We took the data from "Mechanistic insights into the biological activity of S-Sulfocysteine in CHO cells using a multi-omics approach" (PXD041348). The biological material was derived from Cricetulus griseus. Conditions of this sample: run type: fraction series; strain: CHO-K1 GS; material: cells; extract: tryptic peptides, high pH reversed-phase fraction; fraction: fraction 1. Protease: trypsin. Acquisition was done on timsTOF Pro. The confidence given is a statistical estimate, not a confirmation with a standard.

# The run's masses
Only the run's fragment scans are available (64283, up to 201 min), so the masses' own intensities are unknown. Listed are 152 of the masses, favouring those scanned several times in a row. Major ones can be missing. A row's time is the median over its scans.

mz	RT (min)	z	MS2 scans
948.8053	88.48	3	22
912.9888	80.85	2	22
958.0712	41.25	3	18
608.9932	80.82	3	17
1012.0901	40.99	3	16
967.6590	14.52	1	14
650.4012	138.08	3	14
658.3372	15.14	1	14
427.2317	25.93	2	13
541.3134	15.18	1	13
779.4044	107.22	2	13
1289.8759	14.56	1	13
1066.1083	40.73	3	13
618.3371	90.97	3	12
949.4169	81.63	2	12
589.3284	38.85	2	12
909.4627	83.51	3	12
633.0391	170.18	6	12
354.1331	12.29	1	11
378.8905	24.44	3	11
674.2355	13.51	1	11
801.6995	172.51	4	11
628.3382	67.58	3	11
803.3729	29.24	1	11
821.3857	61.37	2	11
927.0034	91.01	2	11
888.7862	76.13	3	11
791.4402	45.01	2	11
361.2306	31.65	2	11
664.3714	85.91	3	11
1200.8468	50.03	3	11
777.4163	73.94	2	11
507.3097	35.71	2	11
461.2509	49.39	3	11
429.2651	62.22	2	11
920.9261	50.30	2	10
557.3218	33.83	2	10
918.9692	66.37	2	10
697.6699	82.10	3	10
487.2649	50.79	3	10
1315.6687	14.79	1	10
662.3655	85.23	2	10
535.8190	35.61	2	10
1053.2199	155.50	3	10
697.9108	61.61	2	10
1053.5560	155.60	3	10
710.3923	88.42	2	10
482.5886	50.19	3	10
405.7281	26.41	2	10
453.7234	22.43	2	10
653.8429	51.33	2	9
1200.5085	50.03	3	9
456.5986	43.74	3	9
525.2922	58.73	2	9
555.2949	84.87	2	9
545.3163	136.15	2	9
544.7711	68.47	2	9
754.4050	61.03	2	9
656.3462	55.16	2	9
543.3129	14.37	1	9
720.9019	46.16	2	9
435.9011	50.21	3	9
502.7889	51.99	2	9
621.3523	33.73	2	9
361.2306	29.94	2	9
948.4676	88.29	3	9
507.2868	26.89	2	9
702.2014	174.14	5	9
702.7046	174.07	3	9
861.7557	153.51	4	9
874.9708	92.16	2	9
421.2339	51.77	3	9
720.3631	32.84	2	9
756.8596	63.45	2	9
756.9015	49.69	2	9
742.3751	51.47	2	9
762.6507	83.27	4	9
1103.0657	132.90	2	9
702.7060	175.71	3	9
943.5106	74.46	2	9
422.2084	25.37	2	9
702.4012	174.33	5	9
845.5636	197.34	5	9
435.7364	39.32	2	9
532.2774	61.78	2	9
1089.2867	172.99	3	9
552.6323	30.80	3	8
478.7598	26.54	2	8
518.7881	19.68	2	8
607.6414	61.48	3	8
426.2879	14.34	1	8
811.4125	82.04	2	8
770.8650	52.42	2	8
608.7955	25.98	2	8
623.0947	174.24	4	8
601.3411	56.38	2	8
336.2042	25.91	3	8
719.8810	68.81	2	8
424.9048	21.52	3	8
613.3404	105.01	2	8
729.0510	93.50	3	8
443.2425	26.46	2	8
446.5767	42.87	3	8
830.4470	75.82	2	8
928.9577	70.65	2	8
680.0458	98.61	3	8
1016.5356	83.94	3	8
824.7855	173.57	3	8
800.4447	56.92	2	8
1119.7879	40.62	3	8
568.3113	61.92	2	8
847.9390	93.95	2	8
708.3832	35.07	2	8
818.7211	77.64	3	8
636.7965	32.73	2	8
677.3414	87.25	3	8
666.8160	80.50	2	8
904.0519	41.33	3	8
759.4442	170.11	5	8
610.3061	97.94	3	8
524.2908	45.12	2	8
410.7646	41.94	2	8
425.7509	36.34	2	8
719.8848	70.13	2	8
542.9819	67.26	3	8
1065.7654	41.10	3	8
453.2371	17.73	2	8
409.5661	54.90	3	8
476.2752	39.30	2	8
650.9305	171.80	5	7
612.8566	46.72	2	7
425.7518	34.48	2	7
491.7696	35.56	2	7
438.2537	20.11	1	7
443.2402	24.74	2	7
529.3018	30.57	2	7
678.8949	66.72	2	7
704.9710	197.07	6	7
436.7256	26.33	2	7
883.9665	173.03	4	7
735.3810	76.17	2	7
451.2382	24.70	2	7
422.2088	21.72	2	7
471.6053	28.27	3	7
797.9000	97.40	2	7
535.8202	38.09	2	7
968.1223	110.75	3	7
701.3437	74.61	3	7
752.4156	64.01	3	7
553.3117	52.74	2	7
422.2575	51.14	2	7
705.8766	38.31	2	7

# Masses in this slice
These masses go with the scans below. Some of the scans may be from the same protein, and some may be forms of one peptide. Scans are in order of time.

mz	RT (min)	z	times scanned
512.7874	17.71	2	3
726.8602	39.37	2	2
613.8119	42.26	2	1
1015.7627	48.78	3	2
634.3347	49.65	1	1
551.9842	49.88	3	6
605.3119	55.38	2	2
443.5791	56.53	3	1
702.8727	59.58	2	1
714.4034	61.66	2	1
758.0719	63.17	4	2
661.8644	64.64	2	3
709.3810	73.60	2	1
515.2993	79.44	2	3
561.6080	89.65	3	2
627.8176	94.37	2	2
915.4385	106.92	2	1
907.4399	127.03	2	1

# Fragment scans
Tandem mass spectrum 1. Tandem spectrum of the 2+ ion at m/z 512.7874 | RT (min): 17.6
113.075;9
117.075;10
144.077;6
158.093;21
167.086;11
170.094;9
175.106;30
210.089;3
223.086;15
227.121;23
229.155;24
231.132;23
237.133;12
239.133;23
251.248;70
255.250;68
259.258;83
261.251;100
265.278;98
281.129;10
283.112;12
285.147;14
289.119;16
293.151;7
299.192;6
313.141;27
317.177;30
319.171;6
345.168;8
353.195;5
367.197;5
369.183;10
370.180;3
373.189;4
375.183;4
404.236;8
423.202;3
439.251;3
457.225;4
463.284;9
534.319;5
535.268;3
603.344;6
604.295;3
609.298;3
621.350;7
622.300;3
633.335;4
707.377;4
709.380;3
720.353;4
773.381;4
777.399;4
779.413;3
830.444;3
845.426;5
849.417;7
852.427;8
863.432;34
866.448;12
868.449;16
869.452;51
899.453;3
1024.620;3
Fragment matches:
y1-NH3: 158.093
b2: 463.284
b3: 534.319
b4-H2O: 603.344
b4: 621.350
y7: 633.335
b6: 779.413
Rank 1: [TMTpro]-SAASSAAR
Reliability: 0.90
From: Secretory carrier-associated membrane protein (Scamp2, A0A061I9E0)

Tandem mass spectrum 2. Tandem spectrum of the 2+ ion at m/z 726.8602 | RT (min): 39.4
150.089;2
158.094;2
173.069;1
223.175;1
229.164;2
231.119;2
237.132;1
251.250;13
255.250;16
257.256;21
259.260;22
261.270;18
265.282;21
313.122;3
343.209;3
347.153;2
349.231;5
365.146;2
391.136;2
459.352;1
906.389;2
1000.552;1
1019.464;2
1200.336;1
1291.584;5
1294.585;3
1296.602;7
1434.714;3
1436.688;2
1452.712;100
Fragment matches:
y1-NH3: 158.094
y9: 906.389
y10: 1019.464
precursor: 1452.712
Rank 1: [TMTpro]-ELGGC[Carbamidomethyl]SQAGNR
Reliability: 0.60
From: ArfGAP with FG repeats 2 (A0A8C2MK64), if the peptide is right

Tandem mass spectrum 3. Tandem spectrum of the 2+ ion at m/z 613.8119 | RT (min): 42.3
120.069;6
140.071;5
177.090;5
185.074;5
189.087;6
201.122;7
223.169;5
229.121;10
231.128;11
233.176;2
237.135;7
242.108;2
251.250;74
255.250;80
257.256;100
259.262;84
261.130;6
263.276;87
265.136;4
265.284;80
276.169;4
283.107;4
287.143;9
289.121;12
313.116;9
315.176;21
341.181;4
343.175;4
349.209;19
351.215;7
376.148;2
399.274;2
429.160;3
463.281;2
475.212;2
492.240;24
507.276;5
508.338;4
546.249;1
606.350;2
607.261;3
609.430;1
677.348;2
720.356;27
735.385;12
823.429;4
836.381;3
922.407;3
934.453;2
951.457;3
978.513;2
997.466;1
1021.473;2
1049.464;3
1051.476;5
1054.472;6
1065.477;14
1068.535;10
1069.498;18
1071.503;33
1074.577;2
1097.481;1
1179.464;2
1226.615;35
Fragment matches:
y2: 276.169
y4-NH3: 475.212
y4: 492.240
b2: 507.276
y5: 607.261
y6: 720.356
b4: 735.385
b6: 951.457
precursor: 1226.615
Rank 1: [TMTpro]-SDLDSETR
Reliability: 0.45
From: Nuclear migration protein nudC (Nudc, A0A061IEW1), if the peptide is right

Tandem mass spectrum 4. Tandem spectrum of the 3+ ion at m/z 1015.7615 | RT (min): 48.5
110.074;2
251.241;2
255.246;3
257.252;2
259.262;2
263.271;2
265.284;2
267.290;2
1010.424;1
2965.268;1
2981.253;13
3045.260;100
Fragment matches:
Imm-H: 110.074
precursor: 3045.260
Rank 1: [TMTpro]-C[Carbamidomethyl]SANC[Carbamidomethyl]C[Carbamidomethyl]EDNQASM[Oxidation]QQVHQC[Carbamidomethyl]IER
Reliability: 0.60
From: Protein FAM136A (Fam136a, A0A3L7GSN2), if the peptide is right

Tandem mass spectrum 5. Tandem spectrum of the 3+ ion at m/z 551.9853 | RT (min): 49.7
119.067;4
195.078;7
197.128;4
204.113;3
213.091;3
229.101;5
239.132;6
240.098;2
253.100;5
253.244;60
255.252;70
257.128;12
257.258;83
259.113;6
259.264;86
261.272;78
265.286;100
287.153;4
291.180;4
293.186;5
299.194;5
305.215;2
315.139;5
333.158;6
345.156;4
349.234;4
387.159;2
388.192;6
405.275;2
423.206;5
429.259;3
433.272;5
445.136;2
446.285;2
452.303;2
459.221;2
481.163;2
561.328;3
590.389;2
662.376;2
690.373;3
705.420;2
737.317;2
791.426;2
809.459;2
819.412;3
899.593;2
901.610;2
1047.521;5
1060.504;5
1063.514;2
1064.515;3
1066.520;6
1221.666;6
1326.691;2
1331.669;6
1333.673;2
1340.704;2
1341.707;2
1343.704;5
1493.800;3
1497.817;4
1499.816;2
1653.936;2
Fragment matches:
intact tag: 305.215
a1: 405.275
b1: 433.272
b2: 561.328
y2-NH3: 590.389
a3: 662.376
b3: 690.373
y3-NH3: 705.420
b4: 819.412
b6: 1047.521
y7: 1221.666
precursor: 1653.936
Rank 1: [TMTpro]-QQEELDRK[TMTpro]
Reliability: 0.90
From: Secretory carrier-associated membrane protein (Scamp2, A0A061I9E0)

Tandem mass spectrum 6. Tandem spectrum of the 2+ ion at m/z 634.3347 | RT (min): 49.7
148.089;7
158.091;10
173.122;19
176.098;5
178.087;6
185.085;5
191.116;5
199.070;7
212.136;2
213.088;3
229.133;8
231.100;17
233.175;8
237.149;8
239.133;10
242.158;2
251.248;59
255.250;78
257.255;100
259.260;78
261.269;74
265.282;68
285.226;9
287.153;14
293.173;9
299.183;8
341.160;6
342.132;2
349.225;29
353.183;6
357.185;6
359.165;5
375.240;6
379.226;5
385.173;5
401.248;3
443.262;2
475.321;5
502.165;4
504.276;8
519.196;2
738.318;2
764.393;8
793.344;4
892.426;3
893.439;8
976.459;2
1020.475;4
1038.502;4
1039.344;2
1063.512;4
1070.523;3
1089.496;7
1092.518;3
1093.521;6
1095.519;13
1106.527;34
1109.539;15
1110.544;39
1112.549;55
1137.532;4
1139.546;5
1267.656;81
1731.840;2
Fragment matches:
y1-NH3: 158.091
y3: 375.240
b2: 475.321
y4: 504.276
b4: 764.393
y6: 793.344
y7: 892.426
b5: 893.439
b6-H2O: 976.459
Rank 1: [TMTpro]-AVC[Carbamidomethyl]EETVR
Reliability: 0.90
From: Citramalyl-CoA lyase, mitochondrial (Clybl, A0A8C2MKV0)

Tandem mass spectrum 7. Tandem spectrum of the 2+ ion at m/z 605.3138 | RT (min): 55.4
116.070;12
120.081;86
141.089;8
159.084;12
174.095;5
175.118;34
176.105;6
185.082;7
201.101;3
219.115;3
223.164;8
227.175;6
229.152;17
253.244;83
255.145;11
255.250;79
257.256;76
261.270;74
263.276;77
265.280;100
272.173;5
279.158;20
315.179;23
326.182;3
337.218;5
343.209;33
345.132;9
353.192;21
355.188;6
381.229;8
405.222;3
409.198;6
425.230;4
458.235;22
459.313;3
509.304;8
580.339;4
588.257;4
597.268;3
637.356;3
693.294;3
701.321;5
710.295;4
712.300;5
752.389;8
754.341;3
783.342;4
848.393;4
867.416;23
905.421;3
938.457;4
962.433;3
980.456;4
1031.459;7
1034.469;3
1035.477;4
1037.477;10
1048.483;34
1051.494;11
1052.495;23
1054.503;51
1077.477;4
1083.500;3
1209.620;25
Fragment matches:
y1: 175.118
y2-NH3: 255.145
y2: 272.173
y3-NH3: 326.182
y3: 343.209
y4: 458.235
b3: 752.389
b4: 867.416
b5: 938.457
precursor: 1209.620
Rank 1: [TMTpro]-RMC[Carbamidomethyl]DAPR
Reliability: 0.55
From: LOW QUALITY PROTEIN: low-density lipoprotein receptor-like (LOC103159831, A0A9J7GWV8), if the peptide is right

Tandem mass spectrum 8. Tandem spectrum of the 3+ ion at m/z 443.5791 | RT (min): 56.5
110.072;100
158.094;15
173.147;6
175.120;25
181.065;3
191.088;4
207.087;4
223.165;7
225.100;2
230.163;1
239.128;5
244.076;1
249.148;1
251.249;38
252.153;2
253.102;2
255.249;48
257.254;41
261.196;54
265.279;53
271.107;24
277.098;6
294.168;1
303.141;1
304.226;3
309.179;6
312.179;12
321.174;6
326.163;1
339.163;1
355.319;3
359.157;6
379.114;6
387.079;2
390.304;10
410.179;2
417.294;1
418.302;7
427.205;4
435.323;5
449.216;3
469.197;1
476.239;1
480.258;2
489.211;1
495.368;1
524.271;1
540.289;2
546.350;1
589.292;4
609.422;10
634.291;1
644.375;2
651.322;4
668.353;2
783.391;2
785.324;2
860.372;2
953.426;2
Fragment matches:
Imm-H: 110.072
y1-NH3: 158.094
y1: 175.120
y2-H2O: 294.168
y2: 312.179
y5-NH3^2+: 326.163
a1: 390.304
y3-NH3: 410.179
b1: 418.302
y3: 427.205
y4: 540.289
b2: 546.350
y5-NH3: 651.322
y5: 668.353
Rank 1: [TMTpro]-LQDQLDHR
Reliability: 0.99
From: Calcium release-activated calcium channel protein 1 (Orai1, A0A061I3A8)

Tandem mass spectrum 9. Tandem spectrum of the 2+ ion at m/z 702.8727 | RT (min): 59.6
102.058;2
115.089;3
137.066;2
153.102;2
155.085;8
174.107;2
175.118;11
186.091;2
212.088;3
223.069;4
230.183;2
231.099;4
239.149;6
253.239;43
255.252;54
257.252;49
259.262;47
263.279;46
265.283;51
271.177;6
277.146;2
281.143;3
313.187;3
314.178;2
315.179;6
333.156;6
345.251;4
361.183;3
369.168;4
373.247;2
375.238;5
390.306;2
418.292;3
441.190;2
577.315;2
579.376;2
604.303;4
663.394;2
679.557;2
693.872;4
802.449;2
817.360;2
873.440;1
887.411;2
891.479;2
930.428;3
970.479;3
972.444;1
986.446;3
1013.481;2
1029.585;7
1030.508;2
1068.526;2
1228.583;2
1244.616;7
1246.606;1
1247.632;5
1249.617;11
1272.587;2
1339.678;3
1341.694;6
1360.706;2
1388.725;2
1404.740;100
Fragment matches:
y1: 175.118
y3: 375.238
a1: 390.306
b1: 418.292
y5: 604.303
precursor-H2O^2+: 693.872
y8: 930.428
b7-NH3: 1013.481
b7: 1030.508
precursor: 1404.740
Rank 1: [TMTpro]-LGPNDNDTVR
Reliability: 0.90
From: E3 ubiquitin-protein ligase (Smurf2, A0A9J7GE19)

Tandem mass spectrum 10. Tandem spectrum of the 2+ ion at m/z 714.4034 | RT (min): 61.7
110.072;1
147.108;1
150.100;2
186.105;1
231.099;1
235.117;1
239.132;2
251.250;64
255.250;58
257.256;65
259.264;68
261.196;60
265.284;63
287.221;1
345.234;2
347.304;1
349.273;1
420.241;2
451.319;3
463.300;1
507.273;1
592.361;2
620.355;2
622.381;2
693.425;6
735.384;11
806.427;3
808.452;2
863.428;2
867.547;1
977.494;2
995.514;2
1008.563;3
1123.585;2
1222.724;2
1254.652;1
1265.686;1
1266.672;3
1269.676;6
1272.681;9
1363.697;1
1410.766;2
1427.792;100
Fragment matches:
b1: 420.241
y1: 451.319
b2: 507.273
a3: 592.361
b3: 620.355
y3: 622.381
y4: 693.425
b4: 735.384
b5: 806.427
y5: 808.452
b6: 863.428
b7: 977.494
y7: 1008.563
precursor: 1427.792
Rank 1: [TMTpro]-DSIDAGNK[TMTpro]
Reliability: 0.90
From: Protein FAM136A (Fam136a, A0A3L7GSN2)

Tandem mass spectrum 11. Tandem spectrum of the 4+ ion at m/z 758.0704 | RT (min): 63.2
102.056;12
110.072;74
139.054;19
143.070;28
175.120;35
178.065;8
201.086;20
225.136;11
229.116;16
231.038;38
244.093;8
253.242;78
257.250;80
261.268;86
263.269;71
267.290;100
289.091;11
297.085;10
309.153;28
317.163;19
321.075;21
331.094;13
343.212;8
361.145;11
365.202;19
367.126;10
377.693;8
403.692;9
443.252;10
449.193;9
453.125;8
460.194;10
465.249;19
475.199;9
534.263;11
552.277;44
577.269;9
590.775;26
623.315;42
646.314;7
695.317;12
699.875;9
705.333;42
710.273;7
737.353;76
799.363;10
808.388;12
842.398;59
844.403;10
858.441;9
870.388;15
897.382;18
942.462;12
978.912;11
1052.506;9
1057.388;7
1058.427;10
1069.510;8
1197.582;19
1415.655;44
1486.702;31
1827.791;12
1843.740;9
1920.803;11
Fragment matches:
Imm-E: 102.056
Imm-H: 110.072
y1: 175.120
b1: 465.249
int. SMQQ: 475.199
b2-H2O: 534.263
b2: 552.277
y4: 577.269
y9-NH3^2+: 590.775
b3: 623.315
y5: 705.333
b4: 737.353
y13-NH3^2+: 799.363
y6: 842.398
b5: 897.382
y8-NH3: 1052.506
y17-NH3^2+: 1058.427
y8: 1069.510
y9: 1197.582
y11: 1415.655
y12: 1486.702
Rank 1: [TMTpro]-C[Carbamidomethyl]SANC[Carbamidomethyl]C[Carbamidomethyl]EDNQASMQQVHQC[Carbamidomethyl]IER
Reliability: 0.99
From: Protein FAM136A (Fam136a, A0A3L7GSN2)

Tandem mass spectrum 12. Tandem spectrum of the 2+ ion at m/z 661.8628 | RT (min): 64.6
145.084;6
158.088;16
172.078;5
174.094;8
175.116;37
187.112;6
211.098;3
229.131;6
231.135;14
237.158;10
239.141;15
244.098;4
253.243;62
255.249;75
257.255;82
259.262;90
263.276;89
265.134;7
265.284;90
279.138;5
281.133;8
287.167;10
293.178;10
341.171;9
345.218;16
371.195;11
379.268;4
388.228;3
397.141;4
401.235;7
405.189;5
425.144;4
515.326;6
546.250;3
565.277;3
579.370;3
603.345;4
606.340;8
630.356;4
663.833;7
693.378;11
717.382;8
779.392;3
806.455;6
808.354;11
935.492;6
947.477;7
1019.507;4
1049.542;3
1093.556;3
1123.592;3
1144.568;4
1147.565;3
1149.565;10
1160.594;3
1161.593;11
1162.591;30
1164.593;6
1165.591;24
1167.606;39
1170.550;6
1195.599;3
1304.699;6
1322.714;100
Fragment matches:
y1: 175.116
y3: 388.228
b3: 606.340
y5: 630.356
b4: 693.378
y6: 717.382
b5: 806.455
b6: 935.492
y8: 947.477
b7: 1049.542
precursor: 1322.714
Rank 1: [TMTpro]-ATESLENVR
Reliability: 0.90
From: Calcium uniporter protein (A0A8C2M3L4)

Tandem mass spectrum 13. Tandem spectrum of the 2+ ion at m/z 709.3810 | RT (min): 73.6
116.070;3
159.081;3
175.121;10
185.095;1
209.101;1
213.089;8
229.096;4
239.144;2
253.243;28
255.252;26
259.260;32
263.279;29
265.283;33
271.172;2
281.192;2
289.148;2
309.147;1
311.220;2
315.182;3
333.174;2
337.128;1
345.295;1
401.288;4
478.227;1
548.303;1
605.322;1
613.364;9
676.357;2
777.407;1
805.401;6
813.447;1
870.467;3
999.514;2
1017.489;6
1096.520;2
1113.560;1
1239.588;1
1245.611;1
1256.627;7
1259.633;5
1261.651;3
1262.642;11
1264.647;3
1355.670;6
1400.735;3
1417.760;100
Fragment matches:
y1: 175.121
y2-NH3: 271.172
y3: 401.288
b2: 548.303
b3: 605.322
y5: 613.364
b4: 676.357
a5: 777.407
b5: 805.401
y7: 813.447
y8: 870.467
y9: 999.514
b7: 1017.489
precursor: 1417.760
Rank 1: [TMTpro]-NEGAEPDLIR
Reliability: 0.90
From: Syntaxin-8 (Stx8, A0A9J7GCN9)

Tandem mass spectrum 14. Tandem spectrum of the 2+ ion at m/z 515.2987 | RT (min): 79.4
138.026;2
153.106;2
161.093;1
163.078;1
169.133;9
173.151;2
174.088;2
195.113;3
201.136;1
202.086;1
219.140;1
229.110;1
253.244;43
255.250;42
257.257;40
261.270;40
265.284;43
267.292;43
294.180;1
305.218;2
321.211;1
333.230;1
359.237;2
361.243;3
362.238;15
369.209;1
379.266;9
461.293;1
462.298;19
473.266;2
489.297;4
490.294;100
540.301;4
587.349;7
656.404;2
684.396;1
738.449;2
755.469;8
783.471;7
Fragment matches:
int. PPV: 294.180
b1: 362.238
a2: 462.298
b2-NH3: 473.266
b2: 490.294
y5: 540.301
b3: 587.349
a4: 656.404
b4: 684.396
a5: 755.469
b5: 783.471
Rank 1: [TMTpro]-GQPPVID
Reliability: 0.95
From: Nuclear migration protein nudC (Nudc, A0A061IEW1)

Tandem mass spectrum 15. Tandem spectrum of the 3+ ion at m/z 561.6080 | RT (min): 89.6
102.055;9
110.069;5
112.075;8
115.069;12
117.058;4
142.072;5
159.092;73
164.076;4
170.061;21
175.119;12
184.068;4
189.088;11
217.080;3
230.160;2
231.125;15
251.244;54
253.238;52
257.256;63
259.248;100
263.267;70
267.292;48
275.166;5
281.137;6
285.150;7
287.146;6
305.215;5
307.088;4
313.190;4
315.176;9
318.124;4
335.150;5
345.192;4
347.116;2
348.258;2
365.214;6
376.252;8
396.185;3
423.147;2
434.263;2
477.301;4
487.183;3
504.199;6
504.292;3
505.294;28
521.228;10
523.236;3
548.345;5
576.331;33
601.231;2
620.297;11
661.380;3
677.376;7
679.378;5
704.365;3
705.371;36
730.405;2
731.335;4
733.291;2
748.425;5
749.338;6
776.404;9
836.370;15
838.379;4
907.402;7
Fragment matches:
Imm-E: 102.055
Imm-W: 159.092
y1: 175.119
intact tag: 305.215
y2-NH3: 318.124
y2: 335.150
a1: 348.258
b1: 376.252
a2: 477.301
y3-NH3: 504.199
b2: 505.294
y3: 521.228
b3: 576.331
y4: 620.297
a4: 677.376
b4: 705.371
y5-H2O: 731.335
y5: 749.338
b5: 776.404
y6: 836.370
y7: 907.402
Rank 1: [TMTpro]-AEAEAASEVWC[Carbamidomethyl]R
Reliability: 0.99
From: ArfGAP with FG repeats 2 (A0A8C2MK64)

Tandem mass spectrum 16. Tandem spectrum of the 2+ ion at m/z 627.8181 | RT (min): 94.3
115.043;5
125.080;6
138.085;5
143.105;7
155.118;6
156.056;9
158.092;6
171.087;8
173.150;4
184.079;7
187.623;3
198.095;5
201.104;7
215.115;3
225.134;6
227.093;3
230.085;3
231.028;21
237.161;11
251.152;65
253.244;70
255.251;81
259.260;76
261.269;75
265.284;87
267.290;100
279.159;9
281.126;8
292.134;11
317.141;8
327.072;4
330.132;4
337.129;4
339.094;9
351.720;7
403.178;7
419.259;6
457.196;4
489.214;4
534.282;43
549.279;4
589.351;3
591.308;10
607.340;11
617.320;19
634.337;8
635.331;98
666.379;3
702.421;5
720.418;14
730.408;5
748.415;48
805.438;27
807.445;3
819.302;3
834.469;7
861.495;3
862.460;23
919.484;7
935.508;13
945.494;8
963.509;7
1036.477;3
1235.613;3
Fragment matches:
y2: 292.134
b1: 419.259
y5-H2O: 489.214
b2: 534.282
a3: 607.340
b3-H2O: 617.320
b3: 635.331
a4: 720.418
b4-H2O: 730.408
b4: 748.415
b5: 805.438
a6: 834.469
b6: 862.460
a7: 935.508
b7-H2O: 945.494
b7: 963.509
Rank 1: [TMTpro]-NDTLGGTC[Carbamidomethyl]L
Reliability: 0.99
From: Dihydrolipoyl dehydrogenase, mitochondrial (DLD, Q8CIZ7)

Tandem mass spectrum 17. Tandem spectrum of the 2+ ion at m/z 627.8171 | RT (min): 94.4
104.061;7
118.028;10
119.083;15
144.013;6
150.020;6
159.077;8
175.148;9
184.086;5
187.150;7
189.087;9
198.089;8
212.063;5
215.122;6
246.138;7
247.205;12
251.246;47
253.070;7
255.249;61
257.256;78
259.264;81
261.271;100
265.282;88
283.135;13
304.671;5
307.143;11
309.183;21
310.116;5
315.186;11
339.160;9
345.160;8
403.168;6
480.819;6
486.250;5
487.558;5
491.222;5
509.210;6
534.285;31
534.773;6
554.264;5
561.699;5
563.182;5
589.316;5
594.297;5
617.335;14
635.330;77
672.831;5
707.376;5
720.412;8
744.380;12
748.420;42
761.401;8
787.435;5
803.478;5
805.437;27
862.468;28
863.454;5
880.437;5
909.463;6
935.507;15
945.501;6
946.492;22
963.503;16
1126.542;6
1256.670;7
Same precursor as scan 16 and at about the same time. Shared peaks include that scan's b2, b3, b4, b5, b6 and b7.
Fragment matches:
b2: 534.285
b3: 635.330
b4: 748.420
b5-H2O: 787.435
b5: 805.437
b6: 862.468
a7: 935.507
b7-H2O: 945.501
b7-NH3: 946.492
b7: 963.503
Rank 1: [TMTpro]-NDTLGGTC[Carbamidomethyl]L
Reliability: 0.98
From: Dihydrolipoyl dehydrogenase, mitochondrial (DLD, Q8CIZ7)

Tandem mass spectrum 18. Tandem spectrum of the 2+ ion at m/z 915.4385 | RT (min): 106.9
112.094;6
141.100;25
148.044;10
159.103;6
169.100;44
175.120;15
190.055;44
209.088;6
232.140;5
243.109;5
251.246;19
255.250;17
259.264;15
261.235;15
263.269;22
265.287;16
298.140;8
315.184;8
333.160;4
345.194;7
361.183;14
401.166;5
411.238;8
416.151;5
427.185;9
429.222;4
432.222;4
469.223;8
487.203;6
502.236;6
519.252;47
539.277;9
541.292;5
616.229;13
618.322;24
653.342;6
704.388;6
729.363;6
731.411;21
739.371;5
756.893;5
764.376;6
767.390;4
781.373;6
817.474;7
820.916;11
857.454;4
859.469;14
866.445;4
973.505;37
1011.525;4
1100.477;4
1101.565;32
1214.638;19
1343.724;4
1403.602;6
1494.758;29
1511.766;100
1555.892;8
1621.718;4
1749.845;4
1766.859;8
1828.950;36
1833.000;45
Fragment matches:
y1: 175.120
b1: 190.055
y2: 232.140
int. QN: 243.109
int. EPA: 298.140
y3: 361.183
b3: 416.151
int. EPAE: 427.185
y4: 432.222
y5: 519.252
b5: 616.229
y6: 618.322
y7: 731.411
y15^2+: 820.916
y8: 859.469
y9: 973.505
y10: 1101.565
y11: 1214.638
y14-NH3: 1494.758
y14: 1511.766
Rank 1: [Acetyl]-M[Oxidation]EPAELQNQLVSAEGR
Reliability: 0.99
From: Guanine nucleotide exchange factor MSS4 (Rabif, A0A9J7G181)

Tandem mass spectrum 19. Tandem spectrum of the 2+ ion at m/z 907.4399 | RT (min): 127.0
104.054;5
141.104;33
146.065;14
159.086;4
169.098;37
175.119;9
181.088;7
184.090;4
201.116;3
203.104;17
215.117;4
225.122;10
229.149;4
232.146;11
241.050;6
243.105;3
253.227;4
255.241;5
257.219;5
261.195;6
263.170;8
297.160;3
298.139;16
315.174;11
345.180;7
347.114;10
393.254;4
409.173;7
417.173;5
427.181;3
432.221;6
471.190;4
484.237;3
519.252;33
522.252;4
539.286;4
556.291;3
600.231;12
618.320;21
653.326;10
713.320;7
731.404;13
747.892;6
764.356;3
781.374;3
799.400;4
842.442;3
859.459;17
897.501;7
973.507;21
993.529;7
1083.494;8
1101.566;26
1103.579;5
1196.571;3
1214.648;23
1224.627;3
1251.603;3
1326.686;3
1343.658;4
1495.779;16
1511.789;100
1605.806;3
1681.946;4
Relative to scan 18, this peptide measures about 16.00 Da lighter. Shared peaks include scan 18's y5, y6, y7, y8, y9, y10, y11 and y14. Shifted by that mass: that scan's b5 to 600.231.
Fragment matches:
Imm-M: 104.054
int. PA-CO: 141.104
a1: 146.065
int. PA: 169.098
y1: 175.119
y2-NH3: 215.117
int. EPA: 298.139
int. EPAE: 427.181
y4: 432.221
b4: 471.190
y5: 519.252
int. PAELQ: 539.286
b5: 600.231
y6: 618.320
int. PAELQN: 653.326
b6: 713.320
y7: 731.404
y8-NH3: 842.442
y8: 859.459
y9: 973.507
y10: 1101.566
b10: 1196.571
y11: 1214.648
y14: 1511.789
Rank 1: [Acetyl]-MEPAELQNQLVSAEGR
Reliability: 0.99
From: Guanine nucleotide exchange factor MSS4 (Rabif, A0A9J7G181)

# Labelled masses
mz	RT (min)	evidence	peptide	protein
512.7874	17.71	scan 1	[TMTpro]-SAASSAAR	Scamp2
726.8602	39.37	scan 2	[TMTpro]-ELGGC[Carbamidomethyl]SQAGNR (uncertain)	ArfGAP with FG repeats 2 (A0A8C2MK64), if the peptide is right
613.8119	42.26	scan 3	[TMTpro]-SDLDSETR (only a guess)	Nudc, if the peptide is right
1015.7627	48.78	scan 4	[TMTpro]-C[Carbamidomethyl]SANC[Carbamidomethyl]C[Carbamidomethyl]EDNQASM[Oxidation]QQVHQC[Carbamidomethyl]IER (uncertain)	Fam136a, if the peptide is right
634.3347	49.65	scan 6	[TMTpro]-AVC[Carbamidomethyl]EETVR	Clybl
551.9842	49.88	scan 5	[TMTpro]-QQEELDRK[TMTpro]	Scamp2
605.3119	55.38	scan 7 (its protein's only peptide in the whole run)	[TMTpro]-RMC[Carbamidomethyl]DAPR (uncertain)	LOW QUALITY PROTEIN: low-density lipoprotein receptor-like (A0A9J7GWV8), if the peptide is right (rests on one peptide)
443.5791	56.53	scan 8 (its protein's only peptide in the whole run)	[TMTpro]-LQDQLDHR	Orai1 (rests on one peptide)
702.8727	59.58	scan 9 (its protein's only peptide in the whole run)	[TMTpro]-LGPNDNDTVR	Smurf2 (rests on one peptide)
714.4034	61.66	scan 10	[TMTpro]-DSIDAGNK[TMTpro]	Fam136a
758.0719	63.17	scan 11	[TMTpro]-C[Carbamidomethyl]SANC[Carbamidomethyl]C[Carbamidomethyl]EDNQASMQQVHQC[Carbamidomethyl]IER	Fam136a
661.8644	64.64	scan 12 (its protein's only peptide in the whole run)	[TMTpro]-ATESLENVR	Calcium uniporter protein (A0A8C2M3L4) (rests on one peptide)
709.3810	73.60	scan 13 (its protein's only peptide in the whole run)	[TMTpro]-NEGAEPDLIR	Stx8 (rests on one peptide)
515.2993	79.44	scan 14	[TMTpro]-GQPPVID	Nudc
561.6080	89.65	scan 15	[TMTpro]-AEAEAASEVWC[Carbamidomethyl]R	ArfGAP with FG repeats 2 (A0A8C2MK64)
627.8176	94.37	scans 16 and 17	[TMTpro]-NDTLGGTC[Carbamidomethyl]L	DLD
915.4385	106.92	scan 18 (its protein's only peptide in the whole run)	[Acetyl]-M[Oxidation]EPAELQNQLVSAEGR	Rabif (rests on one peptide)
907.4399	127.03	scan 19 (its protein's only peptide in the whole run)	[Acetyl]-MEPAELQNQLVSAEGR	Rabif (rests on one peptide)

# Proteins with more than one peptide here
- Scans 1 and 5: 2 peptides of Secretory carrier-associated membrane protein (Scamp2, A0A061I9E0). These scans cover residues 88-95 and 316-323 of its 329 residues.
- Scans 10 and 11: 2 peptides of Protein FAM136A (Fam136a, A0A3L7GSN2). These scans cover residues 35-56 and 92-99 of its 138 residues. Scan 4 may belong here too.